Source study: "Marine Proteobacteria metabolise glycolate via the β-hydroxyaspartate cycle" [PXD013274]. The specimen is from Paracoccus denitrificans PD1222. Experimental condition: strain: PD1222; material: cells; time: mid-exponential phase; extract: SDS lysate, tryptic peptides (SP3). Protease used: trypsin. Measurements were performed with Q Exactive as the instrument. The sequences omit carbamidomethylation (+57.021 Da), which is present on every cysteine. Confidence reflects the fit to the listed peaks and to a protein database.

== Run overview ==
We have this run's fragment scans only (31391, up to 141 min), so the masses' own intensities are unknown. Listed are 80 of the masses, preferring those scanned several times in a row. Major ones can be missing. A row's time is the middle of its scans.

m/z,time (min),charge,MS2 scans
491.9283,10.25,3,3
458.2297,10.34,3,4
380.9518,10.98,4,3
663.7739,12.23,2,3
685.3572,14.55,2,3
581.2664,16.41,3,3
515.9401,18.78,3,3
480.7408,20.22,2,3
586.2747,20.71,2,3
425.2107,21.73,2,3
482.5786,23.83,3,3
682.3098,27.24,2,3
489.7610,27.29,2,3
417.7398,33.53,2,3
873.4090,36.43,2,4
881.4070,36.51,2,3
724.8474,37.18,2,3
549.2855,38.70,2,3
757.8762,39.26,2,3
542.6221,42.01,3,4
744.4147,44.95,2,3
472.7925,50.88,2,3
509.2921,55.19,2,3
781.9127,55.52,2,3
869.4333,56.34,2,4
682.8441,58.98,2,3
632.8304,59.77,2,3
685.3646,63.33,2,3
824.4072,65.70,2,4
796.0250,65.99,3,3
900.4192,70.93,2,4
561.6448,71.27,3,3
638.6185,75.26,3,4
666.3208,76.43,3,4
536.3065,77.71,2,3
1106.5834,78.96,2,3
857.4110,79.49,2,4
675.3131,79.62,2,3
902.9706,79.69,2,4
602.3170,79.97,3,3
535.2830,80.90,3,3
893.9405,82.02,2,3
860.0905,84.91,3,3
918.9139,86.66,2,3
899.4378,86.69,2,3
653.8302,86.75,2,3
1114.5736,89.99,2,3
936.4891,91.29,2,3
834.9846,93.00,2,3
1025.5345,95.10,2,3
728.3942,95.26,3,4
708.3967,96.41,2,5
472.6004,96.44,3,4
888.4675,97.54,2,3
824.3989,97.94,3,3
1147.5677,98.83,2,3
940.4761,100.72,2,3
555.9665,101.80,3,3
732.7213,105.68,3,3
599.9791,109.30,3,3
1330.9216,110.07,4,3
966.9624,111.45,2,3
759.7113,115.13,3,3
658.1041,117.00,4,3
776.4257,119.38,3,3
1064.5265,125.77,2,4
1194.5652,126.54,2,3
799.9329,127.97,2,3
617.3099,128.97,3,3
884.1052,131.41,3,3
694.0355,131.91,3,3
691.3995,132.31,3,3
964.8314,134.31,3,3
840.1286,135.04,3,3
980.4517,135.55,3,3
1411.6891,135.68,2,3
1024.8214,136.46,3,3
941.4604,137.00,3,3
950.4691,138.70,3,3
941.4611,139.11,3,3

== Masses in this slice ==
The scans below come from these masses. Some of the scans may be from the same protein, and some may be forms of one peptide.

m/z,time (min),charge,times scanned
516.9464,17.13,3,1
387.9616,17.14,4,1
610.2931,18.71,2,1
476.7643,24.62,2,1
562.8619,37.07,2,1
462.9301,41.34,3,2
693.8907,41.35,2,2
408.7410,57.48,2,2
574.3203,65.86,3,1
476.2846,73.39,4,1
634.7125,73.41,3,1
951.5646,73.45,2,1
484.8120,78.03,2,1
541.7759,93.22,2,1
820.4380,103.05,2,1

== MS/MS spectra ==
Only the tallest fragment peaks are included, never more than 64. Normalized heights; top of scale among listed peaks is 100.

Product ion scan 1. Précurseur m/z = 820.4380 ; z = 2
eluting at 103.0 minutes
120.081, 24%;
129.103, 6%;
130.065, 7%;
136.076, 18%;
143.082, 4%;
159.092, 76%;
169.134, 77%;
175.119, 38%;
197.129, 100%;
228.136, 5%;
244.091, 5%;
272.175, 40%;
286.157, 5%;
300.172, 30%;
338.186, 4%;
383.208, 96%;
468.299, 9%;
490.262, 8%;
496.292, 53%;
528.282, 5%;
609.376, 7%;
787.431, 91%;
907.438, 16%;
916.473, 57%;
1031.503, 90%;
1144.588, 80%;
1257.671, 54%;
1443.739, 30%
Peptide matches:
- PVWLLDEPTVSLDR (confidence 99%)
Assigned peaks:
175.119 → y1
490.262 → y4
787.431 → y7
916.473 → y8
1031.503 → y9
1144.588 → y10
1257.671 → y11
1443.739 → y12
197.129 → b2
383.208 → b3
496.292 → b4
609.376 → b5
169.134 → a2
468.299 → a4
272.175 → internal WL-CO
286.157 → internal VW
300.172 → internal WL
528.282 → internal WLLD
159.092 → W immonium

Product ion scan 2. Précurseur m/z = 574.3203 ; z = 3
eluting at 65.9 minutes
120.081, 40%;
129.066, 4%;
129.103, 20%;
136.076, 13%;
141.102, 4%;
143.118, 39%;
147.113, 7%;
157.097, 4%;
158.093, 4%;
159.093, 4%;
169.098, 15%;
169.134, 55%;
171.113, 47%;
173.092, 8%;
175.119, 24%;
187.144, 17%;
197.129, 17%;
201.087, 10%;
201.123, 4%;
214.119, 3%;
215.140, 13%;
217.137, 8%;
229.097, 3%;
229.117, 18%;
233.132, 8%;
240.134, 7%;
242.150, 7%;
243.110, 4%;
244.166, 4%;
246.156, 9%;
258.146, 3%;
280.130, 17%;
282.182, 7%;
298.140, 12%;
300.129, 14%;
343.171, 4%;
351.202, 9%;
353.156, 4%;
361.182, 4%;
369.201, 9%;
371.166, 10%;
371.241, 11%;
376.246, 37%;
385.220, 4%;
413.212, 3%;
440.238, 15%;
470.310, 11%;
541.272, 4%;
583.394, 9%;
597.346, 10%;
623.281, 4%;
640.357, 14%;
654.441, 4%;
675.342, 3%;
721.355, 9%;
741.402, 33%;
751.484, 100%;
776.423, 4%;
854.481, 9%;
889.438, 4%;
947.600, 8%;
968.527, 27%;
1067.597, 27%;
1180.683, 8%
Peptide matches:
- VAAGGGGAIVNITSIAGHR (confidence 99%)
Assigned peaks:
175.119 → y1
369.201 → y3
440.238 → y4
640.357 → y6
741.402 → y7
854.481 → y8
968.527 → y9
1067.597 → y10
1180.683 → y11
171.113 → b2
242.150 → b3
413.212 → b6
541.272 → b8
158.093 → y1-NH3
143.118 → a2
385.220 → a6
243.110 → internal AGGG
Apparently also in the isolation window: EAPVPAIVPVR [z=2] - b2 201.087, b3 298.140, y3 371.241, y4 470.310, y5 583.394, y7 751.484, y9 947.600

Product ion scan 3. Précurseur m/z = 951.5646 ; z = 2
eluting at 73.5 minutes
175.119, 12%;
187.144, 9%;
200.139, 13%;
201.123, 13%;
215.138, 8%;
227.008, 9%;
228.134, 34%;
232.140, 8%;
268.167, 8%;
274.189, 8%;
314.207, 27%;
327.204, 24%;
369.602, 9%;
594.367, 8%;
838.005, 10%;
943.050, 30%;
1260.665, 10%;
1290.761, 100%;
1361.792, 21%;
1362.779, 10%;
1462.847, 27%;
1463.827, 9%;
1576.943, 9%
Peptide matches:
- QVVLTAPIKELGLHEVR (confidence 90%)
Assigned peaks:
175.119 → y1
274.189 → y2
1290.761 → y11
1361.792 → y12
1462.847 → y13
838.005 → y15++
228.134 → b2
327.204 → b3
594.367 → b6-H2O
200.139 → a2
943.050 → p-NH3++
187.144 → internal LT-CO
215.138 → internal LT
314.207 → internal VLT

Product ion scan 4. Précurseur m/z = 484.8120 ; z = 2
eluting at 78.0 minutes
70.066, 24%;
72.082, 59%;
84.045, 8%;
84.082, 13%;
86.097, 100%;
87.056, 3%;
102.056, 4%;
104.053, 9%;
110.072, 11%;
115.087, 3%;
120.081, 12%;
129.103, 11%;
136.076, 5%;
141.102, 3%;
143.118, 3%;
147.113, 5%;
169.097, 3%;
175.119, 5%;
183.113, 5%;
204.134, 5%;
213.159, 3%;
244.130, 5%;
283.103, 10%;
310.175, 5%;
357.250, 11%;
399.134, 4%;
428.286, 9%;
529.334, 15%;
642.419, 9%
Against scan 3, the neutral mass is about 933.51 Da lighter. Moved by the same mass: scan 3's y11 to 357.250 (y3 here), y12 to 428.286 (y4 here), y13 to 529.334 (y5 here).
Peptide matches:
- QVVLTAPIK (confidence 99%)
Assigned peaks:
147.113 → y1
357.250 → y3
428.286 → y4
529.334 → y5
642.419 → y6
129.103 → y1-H2O
310.175 → b3-NH3
141.102 → internal AP-CO
169.097 → internal AP
213.159 → internal VL
70.066 → P immonium
72.082 → V immonium
84.045 → Q-NH3 immonium
84.082 → K-NH3 immonium
86.097 → L/I immonium

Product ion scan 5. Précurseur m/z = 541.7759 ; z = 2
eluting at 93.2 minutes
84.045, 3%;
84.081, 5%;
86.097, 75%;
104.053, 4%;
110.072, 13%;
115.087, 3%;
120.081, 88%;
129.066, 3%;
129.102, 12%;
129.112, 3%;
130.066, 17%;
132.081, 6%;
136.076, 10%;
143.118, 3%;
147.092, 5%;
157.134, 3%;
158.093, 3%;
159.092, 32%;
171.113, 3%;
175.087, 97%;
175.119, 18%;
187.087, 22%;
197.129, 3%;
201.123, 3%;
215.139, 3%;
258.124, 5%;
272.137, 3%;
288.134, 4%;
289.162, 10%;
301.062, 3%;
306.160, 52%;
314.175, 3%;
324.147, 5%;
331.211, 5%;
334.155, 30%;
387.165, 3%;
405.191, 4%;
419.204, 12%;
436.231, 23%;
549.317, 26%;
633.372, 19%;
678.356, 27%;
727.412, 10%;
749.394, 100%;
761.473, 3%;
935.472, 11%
Peptide matches:
- FWAEIFGGR (confidence 99%)
Assigned peaks:
175.119 → y1
289.162 → y3
436.231 → y4
549.317 → y5
678.356 → y6
749.394 → y7
935.472 → y8
334.155 → b2
405.191 → b3
158.093 → y1-NH3
272.137 → y3-NH3
419.204 → y4-NH3
306.160 → a2
258.124 → internal WA
387.165 → internal WAE
84.045 → E-H2O immonium
86.097 → L/I immonium
120.081 → F immonium
159.092 → W immonium

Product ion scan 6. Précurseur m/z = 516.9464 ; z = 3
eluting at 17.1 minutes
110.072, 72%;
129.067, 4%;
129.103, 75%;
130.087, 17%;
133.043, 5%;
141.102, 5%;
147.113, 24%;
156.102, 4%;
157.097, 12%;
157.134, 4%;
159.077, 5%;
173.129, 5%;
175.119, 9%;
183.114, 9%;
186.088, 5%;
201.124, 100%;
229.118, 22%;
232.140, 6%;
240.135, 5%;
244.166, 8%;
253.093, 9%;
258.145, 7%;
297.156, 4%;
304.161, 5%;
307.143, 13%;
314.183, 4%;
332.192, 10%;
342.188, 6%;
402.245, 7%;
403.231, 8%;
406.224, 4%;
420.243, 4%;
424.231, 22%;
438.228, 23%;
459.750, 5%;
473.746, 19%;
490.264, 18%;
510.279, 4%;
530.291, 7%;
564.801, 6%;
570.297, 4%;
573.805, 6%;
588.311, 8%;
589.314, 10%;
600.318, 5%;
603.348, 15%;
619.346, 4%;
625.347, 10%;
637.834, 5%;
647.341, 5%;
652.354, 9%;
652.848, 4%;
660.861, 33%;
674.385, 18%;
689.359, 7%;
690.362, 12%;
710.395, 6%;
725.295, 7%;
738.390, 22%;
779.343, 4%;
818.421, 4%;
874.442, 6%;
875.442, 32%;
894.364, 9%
Peptide matches:
- DLANRPAHALSAGQK (confidence 99%)
Assigned peaks:
147.113 → y1
332.192 → y3
403.231 → y4
490.264 → y5
603.348 → y6
674.385 → y7
406.224 → y8++
625.347 → y12++
660.861 → y13++
229.118 → b2
570.297 → b5
738.390 → b7
875.442 → b8
438.228 → b8++
473.746 → b9++
530.291 → b10++
573.805 → b11++
637.834 → b13++
129.103 → y1-H2O
130.087 → y1-NH3
258.145 → y2-NH3
314.183 → y3-H2O
652.354 → y13-NH3++
564.801 → b11-H2O++
600.318 → b12-H2O++
201.124 → a2
710.395 → a7
129.067 → internal AG
159.077 → internal SA
186.088 → internal AN
342.188 → internal ANR
110.072 → H immonium
Apparently also in the isolation window: GVGGATADAVGR [z=2] - b2 157.097, y1 175.119, y2 232.140, y4 402.245, y6 588.311, y7 689.359, y10 874.442

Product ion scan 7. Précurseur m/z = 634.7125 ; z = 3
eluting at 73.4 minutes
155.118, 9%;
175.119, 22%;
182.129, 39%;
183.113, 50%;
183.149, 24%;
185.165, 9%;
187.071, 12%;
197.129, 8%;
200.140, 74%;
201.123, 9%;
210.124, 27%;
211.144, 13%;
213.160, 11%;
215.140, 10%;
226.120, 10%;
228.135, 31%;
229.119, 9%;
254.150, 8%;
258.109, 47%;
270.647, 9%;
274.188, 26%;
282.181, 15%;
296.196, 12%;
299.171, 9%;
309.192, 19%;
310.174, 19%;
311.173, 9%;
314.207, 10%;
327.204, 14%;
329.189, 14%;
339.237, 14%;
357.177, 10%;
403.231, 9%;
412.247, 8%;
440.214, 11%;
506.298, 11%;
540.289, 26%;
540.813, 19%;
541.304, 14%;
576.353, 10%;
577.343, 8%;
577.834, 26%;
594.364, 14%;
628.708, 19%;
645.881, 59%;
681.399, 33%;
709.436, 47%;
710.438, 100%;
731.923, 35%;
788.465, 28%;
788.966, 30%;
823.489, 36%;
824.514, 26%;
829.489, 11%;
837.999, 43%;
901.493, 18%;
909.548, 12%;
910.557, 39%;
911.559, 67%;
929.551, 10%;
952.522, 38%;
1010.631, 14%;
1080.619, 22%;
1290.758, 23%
Same neutral mass as scan 3, in a different charge state and at about the same time. Recurring here: that scan's b2, b3, y1, y2, y11 and y15++.
Peptide matches:
- QVVLTAPIKELGLHEVR (confidence 99%)
Assigned peaks:
175.119 → y1
274.188 → y2
403.231 → y3
540.289 → y4
270.647 → y4++
823.489 → y7
412.247 → y7++
952.522 → y8
1080.619 → y9
540.813 → y9++
1290.758 → y11
645.881 → y11++
681.399 → y12++
731.923 → y13++
788.465 → y14++
837.999 → y15++
228.135 → b2
327.204 → b3
829.489 → y15-NH3++
210.124 → b2-H2O
309.192 → b3-H2O
310.174 → b3-NH3
594.364 → b6-H2O
200.140 → a2
628.708 → p-H2O+++
183.149 → internal PI-CO
185.165 → internal VL-CO
197.129 → internal LT-H2O
201.123 → internal EV-CO
211.144 → internal PI
213.160 → internal VL
215.140 → internal LT
229.119 → internal EV
282.181 → internal API
296.196 → internal VLT-H2O
314.207 → internal VLT
339.237 → internal PIK
788.966 → y14++ isotope

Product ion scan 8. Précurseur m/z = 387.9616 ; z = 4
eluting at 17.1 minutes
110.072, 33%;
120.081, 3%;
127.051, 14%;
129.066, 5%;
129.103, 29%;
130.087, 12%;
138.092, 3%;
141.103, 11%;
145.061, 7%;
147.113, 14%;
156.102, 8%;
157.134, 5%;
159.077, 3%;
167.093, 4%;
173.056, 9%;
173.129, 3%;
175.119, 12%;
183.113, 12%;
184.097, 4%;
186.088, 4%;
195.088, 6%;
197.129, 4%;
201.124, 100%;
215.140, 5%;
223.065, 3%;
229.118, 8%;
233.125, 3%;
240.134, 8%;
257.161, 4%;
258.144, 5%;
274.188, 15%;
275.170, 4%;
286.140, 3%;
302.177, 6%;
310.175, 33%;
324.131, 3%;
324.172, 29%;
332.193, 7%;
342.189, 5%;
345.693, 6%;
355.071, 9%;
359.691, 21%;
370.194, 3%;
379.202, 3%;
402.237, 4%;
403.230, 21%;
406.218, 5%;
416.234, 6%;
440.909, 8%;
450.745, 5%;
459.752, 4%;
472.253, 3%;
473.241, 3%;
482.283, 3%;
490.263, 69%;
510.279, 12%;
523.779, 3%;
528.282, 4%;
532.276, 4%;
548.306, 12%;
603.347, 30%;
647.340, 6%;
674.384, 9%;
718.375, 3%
The same neutral mass as scan 6, in a different charge state and at about the same time. Recurring here: that scan's b2, y1, y3, y4, y5, y6 and y7.
Peptide matches:
- DLANRPAHALSAGQK (confidence 99%)
Assigned peaks:
147.113 → y1
275.170 → y2
138.092 → y2++
332.193 → y3
403.230 → y4
490.263 → y5
603.347 → y6
302.177 → y6++
674.384 → y7
440.909 → y13+++
229.118 → b2
129.103 → y1-H2O
130.087 → y1-NH3
257.161 → y2-H2O
258.144 → y2-NH3
472.253 → y5-H2O
473.241 → y5-NH3
201.124 → a2
129.066 → internal AG
159.077 → internal SA
186.088 → internal AN
342.189 → internal ANR
110.072 → H immonium

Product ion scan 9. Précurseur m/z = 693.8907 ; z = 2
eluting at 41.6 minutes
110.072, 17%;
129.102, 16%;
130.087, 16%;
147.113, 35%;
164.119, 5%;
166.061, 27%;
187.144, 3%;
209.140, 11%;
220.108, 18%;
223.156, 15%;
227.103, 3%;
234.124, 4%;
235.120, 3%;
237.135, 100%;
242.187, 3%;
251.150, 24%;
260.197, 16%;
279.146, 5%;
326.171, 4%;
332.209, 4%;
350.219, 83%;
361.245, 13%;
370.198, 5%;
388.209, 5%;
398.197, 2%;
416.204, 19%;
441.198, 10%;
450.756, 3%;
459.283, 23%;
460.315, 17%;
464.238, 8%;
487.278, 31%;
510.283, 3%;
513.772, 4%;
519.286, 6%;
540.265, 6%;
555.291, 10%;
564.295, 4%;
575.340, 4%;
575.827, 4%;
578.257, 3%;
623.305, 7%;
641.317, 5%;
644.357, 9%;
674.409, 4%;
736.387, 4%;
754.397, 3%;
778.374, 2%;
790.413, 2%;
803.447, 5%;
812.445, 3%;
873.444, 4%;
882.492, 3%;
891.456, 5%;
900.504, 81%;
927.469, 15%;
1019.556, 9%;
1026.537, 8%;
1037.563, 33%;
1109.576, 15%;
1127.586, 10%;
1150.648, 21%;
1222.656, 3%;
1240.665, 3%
Peptide matches:
- VHLHPEVDVTIK (confidence 99%)
Assigned peaks:
147.113 → y1
260.197 → y2
361.245 → y3
460.315 → y4
575.340 → y5
674.409 → y6
803.447 → y7
900.504 → y8
450.756 → y8++
1037.563 → y9
519.286 → y9++
1150.648 → y10
575.827 → y10++
644.357 → y11++
237.135 → b2
350.219 → b3
487.278 → b4
812.445 → b7
927.469 → b8
464.238 → b8++
1026.537 → b9
513.772 → b9++
1127.586 → b10
564.295 → b10++
1240.665 → b11
129.102 → y1-H2O
130.087 → y1-NH3
242.187 → y2-H2O
882.492 → y8-H2O
1019.556 → y9-H2O
510.283 → y9-H2O++
332.209 → b3-H2O
1109.576 → b10-H2O
555.291 → b10-H2O++
1222.656 → b11-H2O
209.140 → a2
459.283 → a4
223.156 → internal HL-CO
227.103 → internal PE
235.120 → internal HP
251.150 → internal HL
326.171 → internal PEV
388.209 → internal HLH
441.198 → internal PEVD
540.265 → internal PEVDV
641.317 → internal PEVDVT
110.072 → H immonium

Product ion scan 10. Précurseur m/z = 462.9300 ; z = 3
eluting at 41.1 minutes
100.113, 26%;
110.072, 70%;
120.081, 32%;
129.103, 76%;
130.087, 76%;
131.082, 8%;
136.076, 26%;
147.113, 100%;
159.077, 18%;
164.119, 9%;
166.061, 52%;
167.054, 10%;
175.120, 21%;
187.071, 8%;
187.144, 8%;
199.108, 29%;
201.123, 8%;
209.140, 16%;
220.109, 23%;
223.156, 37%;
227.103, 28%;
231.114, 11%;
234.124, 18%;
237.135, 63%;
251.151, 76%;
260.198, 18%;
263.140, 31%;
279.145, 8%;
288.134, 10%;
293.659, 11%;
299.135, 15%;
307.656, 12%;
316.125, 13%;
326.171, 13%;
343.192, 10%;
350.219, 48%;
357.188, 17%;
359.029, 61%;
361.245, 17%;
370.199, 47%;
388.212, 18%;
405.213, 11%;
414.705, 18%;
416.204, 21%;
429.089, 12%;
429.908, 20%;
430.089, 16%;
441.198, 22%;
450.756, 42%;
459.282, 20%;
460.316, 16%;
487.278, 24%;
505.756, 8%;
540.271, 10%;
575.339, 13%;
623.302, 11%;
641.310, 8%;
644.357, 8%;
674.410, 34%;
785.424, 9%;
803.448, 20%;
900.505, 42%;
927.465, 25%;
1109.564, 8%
The same neutral mass as scan 9, at another charge. Recurring here: that scan's y3, y4, y5, y6, y7, y8, y8++ and y11++.
Peptide matches:
- VHLHPEVDVTIK (confidence 99%)
Assigned peaks:
147.113 → y1
260.198 → y2
361.245 → y3
460.316 → y4
575.339 → y5
674.410 → y6
803.448 → y7
900.505 → y8
450.756 → y8++
644.357 → y11++
429.908 → y11+++
237.135 → b2
350.219 → b3
487.278 → b4
357.188 → b6++
927.465 → b8
129.103 → y1-H2O
130.087 → y1-NH3
209.140 → a2
459.282 → a4
199.108 → internal PE-CO
201.123 → internal VT
223.156 → internal HL-CO
227.103 → internal PE
251.151 → internal HL
326.171 → internal PEV
388.212 → internal HLH
441.198 → internal PEVD
540.271 → internal PEVDV
110.072 → H immonium

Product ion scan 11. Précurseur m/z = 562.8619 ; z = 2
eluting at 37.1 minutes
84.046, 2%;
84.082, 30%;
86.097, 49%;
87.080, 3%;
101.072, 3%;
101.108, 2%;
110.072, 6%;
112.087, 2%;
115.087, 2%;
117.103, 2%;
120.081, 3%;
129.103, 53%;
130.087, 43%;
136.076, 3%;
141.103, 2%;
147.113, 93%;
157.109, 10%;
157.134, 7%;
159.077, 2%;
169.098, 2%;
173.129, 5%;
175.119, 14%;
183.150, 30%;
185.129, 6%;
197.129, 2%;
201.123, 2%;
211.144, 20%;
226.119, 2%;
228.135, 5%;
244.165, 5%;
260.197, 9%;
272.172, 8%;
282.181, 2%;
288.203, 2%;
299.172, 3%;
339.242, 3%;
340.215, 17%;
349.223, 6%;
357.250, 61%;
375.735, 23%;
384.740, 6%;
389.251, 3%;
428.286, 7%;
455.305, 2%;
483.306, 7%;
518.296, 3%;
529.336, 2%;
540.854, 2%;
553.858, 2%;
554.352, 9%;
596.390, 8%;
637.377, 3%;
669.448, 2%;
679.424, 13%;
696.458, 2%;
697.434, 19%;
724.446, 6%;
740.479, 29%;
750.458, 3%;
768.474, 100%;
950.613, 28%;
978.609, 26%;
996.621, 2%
Compared with scan 4, this peptide measures about 156.10 Da heavier. The peaks in common include scan 4's y1, y3, y4 and y5.
Peptide matches:
- RQVVLTAPIK (confidence 99%)
Assigned peaks:
147.113 → y1
260.197 → y2
357.250 → y3
428.286 → y4
529.336 → y5
483.306 → b4
596.390 → b5
697.434 → b6
349.223 → b6++
768.474 → b7
384.740 → b7++
978.609 → b9
129.103 → y1-H2O
130.087 → y1-NH3
339.242 → y3-H2O
950.613 → y9-H2O
679.424 → b6-H2O
340.215 → b6-H2O++
750.458 → b7-H2O
375.735 → b7-H2O++
740.479 → a7
553.858 → p-H2O++
554.352 → p-NH3++
141.103 → internal AP-CO
169.098 → internal AP
183.150 → internal PI-CO
211.144 → internal PI
228.135 → internal QV
282.181 → internal API
84.046 → Q-NH3 immonium
84.082 → K-NH3 immonium
86.097 → L/I immonium
101.072 → Q immonium
101.108 → K immonium
112.087 → R-NH3 immonium

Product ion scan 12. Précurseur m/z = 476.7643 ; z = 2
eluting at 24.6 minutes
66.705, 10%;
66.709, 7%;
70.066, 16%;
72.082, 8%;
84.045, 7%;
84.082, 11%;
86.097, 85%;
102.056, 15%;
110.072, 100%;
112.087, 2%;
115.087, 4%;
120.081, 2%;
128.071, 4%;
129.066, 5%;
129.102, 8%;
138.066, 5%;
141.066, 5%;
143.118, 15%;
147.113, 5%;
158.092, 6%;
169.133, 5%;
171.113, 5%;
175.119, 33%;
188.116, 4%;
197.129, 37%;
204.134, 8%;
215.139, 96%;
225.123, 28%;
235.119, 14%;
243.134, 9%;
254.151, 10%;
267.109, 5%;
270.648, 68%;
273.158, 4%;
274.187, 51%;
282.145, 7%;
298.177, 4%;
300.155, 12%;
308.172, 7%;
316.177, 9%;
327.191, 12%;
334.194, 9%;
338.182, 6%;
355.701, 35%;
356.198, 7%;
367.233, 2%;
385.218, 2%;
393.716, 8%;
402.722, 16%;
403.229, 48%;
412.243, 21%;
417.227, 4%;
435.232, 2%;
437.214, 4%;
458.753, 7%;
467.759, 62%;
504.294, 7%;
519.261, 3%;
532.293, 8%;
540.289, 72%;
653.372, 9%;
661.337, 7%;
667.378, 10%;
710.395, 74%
Compared with scan 7, this peptide measures about 949.60 Da lighter. Shared peaks include that scan's y1, y2, y3, y4, y4++ and y7++.
Peptide matches:
- ELGLHEVR (confidence 99%)
Assigned peaks:
175.119 → y1
274.187 → y2
403.229 → y3
540.289 → y4
270.648 → y4++
653.372 → y5
327.191 → y5++
710.395 → y6
355.701 → y6++
412.243 → y7++
243.134 → b2
300.155 → b3
158.092 → y1-NH3
385.218 → y3-H2O
225.123 → b2-H2O
282.145 → b3-H2O
532.293 → b5-H2O
661.337 → b6-H2O
102.056 → a1
215.139 → a2
467.759 → p-H2O++
143.118 → internal LG-CO
171.113 → internal LG
267.109 → internal HE
308.172 → internal GLH
437.214 → internal GLHE
72.082 → V immonium
84.045 → E-H2O immonium
86.097 → L/I immonium
110.072 → H immonium
112.087 → R-NH3 immonium

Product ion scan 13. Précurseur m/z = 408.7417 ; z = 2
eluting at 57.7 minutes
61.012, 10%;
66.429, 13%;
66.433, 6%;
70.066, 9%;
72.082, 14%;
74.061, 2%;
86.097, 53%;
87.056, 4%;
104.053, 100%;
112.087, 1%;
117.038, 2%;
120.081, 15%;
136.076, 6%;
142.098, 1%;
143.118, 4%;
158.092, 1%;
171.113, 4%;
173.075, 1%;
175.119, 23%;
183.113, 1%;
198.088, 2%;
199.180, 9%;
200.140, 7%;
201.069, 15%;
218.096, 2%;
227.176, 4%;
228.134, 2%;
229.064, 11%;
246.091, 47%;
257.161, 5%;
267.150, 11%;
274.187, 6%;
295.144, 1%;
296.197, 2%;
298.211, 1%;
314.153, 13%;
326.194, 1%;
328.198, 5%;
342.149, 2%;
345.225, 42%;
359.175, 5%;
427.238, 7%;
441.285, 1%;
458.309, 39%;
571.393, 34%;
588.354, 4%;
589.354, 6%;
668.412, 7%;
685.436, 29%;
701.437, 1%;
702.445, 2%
Peptide matches:
- MNLLAVR (confidence 99%)
Assigned peaks:
175.119 → y1
274.187 → y2
345.225 → y3
458.309 → y4
571.393 → y5
685.436 → y6
246.091 → b2
359.175 → b3
158.092 → y1-NH3
257.161 → y2-NH3
328.198 → y3-NH3
441.285 → y4-NH3
668.412 → y6-NH3
229.064 → b2-NH3
342.149 → b3-NH3
218.096 → a2
143.118 → internal AV-CO
171.113 → internal AV
199.180 → internal LL-CO
200.140 → internal NL-CO
227.176 → internal LL
228.134 → internal NL
298.211 → internal LLA
72.082 → V immonium
86.097 → L/I immonium
87.056 → N immonium
104.053 → M immonium
112.087 → R-NH3 immonium

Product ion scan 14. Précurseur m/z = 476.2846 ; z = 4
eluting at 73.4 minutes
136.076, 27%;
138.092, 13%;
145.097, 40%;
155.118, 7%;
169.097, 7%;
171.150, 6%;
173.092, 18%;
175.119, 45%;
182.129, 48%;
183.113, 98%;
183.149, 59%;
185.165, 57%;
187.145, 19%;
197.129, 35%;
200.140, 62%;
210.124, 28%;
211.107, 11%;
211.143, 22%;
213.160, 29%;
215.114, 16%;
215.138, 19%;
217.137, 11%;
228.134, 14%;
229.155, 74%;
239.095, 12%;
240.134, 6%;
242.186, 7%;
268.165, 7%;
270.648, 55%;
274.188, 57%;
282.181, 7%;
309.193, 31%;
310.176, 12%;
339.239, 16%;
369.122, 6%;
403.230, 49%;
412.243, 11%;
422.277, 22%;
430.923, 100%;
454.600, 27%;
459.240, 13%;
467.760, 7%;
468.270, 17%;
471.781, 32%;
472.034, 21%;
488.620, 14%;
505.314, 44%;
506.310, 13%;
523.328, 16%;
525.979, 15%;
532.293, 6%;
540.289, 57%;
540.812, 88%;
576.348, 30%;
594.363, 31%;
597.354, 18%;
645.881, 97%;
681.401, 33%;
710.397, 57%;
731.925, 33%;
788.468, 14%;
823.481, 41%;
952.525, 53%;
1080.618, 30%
The same neutral mass as scan 3, in a different charge state and at about the same time. Shared peaks include scan 3's b2, y1 and y2.
Peptide matches:
- QVVLTAPIKELGLHEVR (confidence 99%)
Assigned peaks:
175.119 → y1
274.188 → y2
403.230 → y3
540.289 → y4
270.648 → y4++
710.397 → y6
823.481 → y7
412.243 → y7++
952.525 → y8
1080.618 → y9
540.812 → y9++
597.354 → y10++
645.881 → y11++
430.923 → y11+++
681.401 → y12++
454.600 → y12+++
731.925 → y13++
788.468 → y14++
525.979 → y14+++
228.134 → b2
467.760 → y8-H2O++
532.293 → y9-NH3++
210.124 → b2-H2O
211.107 → b2-NH3
309.193 → b3-H2O
310.176 → b3-NH3
422.277 → b4-H2O
523.328 → b5-H2O
594.363 → b6-H2O
200.140 → a2
471.781 → p-H2O++++
472.034 → p-NH3++++
145.097 → internal TA-CO
169.097 → internal AP
173.092 → internal TA
183.149 → internal PI-CO
185.165 → internal VL-CO
187.145 → internal LT-CO
197.129 → internal LT-H2O
211.143 → internal PI
213.160 → internal VL
215.138 → internal LT
242.186 → internal IK
282.181 → internal API
339.239 → internal PIK

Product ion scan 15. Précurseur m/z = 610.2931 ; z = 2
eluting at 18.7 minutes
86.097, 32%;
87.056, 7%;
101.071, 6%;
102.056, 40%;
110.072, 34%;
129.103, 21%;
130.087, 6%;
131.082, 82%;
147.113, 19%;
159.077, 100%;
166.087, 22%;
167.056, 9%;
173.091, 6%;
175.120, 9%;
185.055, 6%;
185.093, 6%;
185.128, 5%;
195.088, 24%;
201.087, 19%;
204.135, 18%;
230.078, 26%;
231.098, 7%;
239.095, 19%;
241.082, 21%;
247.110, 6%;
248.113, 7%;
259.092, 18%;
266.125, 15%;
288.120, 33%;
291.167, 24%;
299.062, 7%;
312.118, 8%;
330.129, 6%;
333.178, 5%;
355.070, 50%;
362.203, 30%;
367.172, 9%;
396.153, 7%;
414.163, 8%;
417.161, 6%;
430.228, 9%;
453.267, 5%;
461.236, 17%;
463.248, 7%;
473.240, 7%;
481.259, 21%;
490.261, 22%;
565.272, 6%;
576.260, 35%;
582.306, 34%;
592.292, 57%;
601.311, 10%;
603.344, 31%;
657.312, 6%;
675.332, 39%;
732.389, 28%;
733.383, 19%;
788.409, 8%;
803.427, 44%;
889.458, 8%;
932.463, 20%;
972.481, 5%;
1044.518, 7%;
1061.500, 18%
Peptide matches:
- SAEEAELQASGK (confidence 99%)
Assigned peaks:
147.113 → y1
204.135 → y2
291.167 → y3
362.203 → y4
490.261 → y5
603.344 → y6
732.389 → y7
803.427 → y8
932.463 → y9
159.077 → b2
288.120 → b3
417.161 → b4
129.103 → y1-H2O
130.087 → y1-NH3
473.240 → y5-NH3
131.082 → a2
173.091 → internal AE-CO
201.087 → internal AE
231.098 → internal EE-CO
241.082 → internal EE-H2O
259.092 → internal EE
312.118 → internal AEE-H2O
330.129 → internal AEE
86.097 → L/I immonium
101.071 → Q immonium
102.056 → E immonium
Apparently also in the isolation window: DNTTIVDGAGEK [z=2] - b2 230.078, y3 333.178, y5 461.236, y6 576.260, y7 675.332, y9 889.458

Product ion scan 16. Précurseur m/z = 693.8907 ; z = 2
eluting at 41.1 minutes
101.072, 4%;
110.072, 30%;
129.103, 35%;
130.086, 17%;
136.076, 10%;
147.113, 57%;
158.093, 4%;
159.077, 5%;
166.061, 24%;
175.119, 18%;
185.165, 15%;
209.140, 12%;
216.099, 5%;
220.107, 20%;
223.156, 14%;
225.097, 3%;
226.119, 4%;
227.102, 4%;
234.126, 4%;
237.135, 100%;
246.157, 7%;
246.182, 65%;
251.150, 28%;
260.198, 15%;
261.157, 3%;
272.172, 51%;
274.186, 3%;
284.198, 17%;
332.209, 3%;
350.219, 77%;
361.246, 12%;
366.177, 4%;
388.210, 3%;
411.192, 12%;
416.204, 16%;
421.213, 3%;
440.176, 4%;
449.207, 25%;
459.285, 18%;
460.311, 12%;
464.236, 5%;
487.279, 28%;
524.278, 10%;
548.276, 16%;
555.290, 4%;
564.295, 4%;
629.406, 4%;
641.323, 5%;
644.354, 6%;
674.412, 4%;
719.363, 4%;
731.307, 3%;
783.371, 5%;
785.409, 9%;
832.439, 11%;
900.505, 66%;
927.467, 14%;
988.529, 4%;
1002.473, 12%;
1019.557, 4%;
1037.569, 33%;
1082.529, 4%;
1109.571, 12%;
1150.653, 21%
The same precursor as scan 9. The peaks in common include that scan's y2, y3, y4, y6, y8, y9, y10 and y11++.
Peptide matches:
- VHLHPEVDVTIK (confidence 99%)
Assigned peaks:
147.113 → y1
260.198 → y2
361.246 → y3
460.311 → y4
674.412 → y6
900.505 → y8
1037.569 → y9
1150.653 → y10
644.354 → y11++
237.135 → b2
350.219 → b3
487.279 → b4
927.467 → b8
464.236 → b8++
564.295 → b10++
129.103 → y1-H2O
130.086 → y1-NH3
1019.557 → y9-H2O
332.209 → b3-H2O
1109.571 → b10-H2O
555.290 → b10-H2O++
209.140 → a2
459.285 → a4
223.156 → internal HL-CO
227.102 → internal PE
251.150 → internal HL
388.210 → internal HLH
110.072 → H immonium

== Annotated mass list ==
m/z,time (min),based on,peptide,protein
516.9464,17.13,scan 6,DLANRPAHALSAGQK,ccmA
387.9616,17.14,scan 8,DLANRPAHALSAGQK,ccmA
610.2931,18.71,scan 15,SAEEAELQASGK,rplI
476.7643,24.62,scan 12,ELGLHEVR,rplI
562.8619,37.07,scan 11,RQVVLTAPIK,rplI
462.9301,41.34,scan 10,VHLHPEVDVTIK,rplI
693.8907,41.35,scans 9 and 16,VHLHPEVDVTIK,rplI
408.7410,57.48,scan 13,MNLLAVR,ccmA
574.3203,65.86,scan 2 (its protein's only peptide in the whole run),VAAGGGGAIVNITSIAGHR,Short-chain dehydrogenase/reductase SDR (A1B403) (rests on one peptide)
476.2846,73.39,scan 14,QVVLTAPIKELGLHEVR,rplI
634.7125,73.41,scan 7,QVVLTAPIKELGLHEVR,rplI
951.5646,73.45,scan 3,QVVLTAPIKELGLHEVR,rplI
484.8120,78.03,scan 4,QVVLTAPIK,rplI
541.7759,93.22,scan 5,FWAEIFGGR,ccmA
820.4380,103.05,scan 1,PVWLLDEPTVSLDR,ccmA

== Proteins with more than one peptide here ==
- Scans 1, 5, 6, 8 and 13: 4 peptides of Cytochrome c biogenesis ATP-binding export protein CcmA (ccmA, P52218). These scans cover residues 1-7, 88-96, 109-123 and 137-150 of its 210 residues.
- Scans 3, 4, 7, 9, 10, 11, 12, 14, 15 and 16: 6 peptides of Large ribosomal subunit protein bL9 (rplI, A1B0F6). These scans cover residues 112-141 and 147-158 of its 194 residues.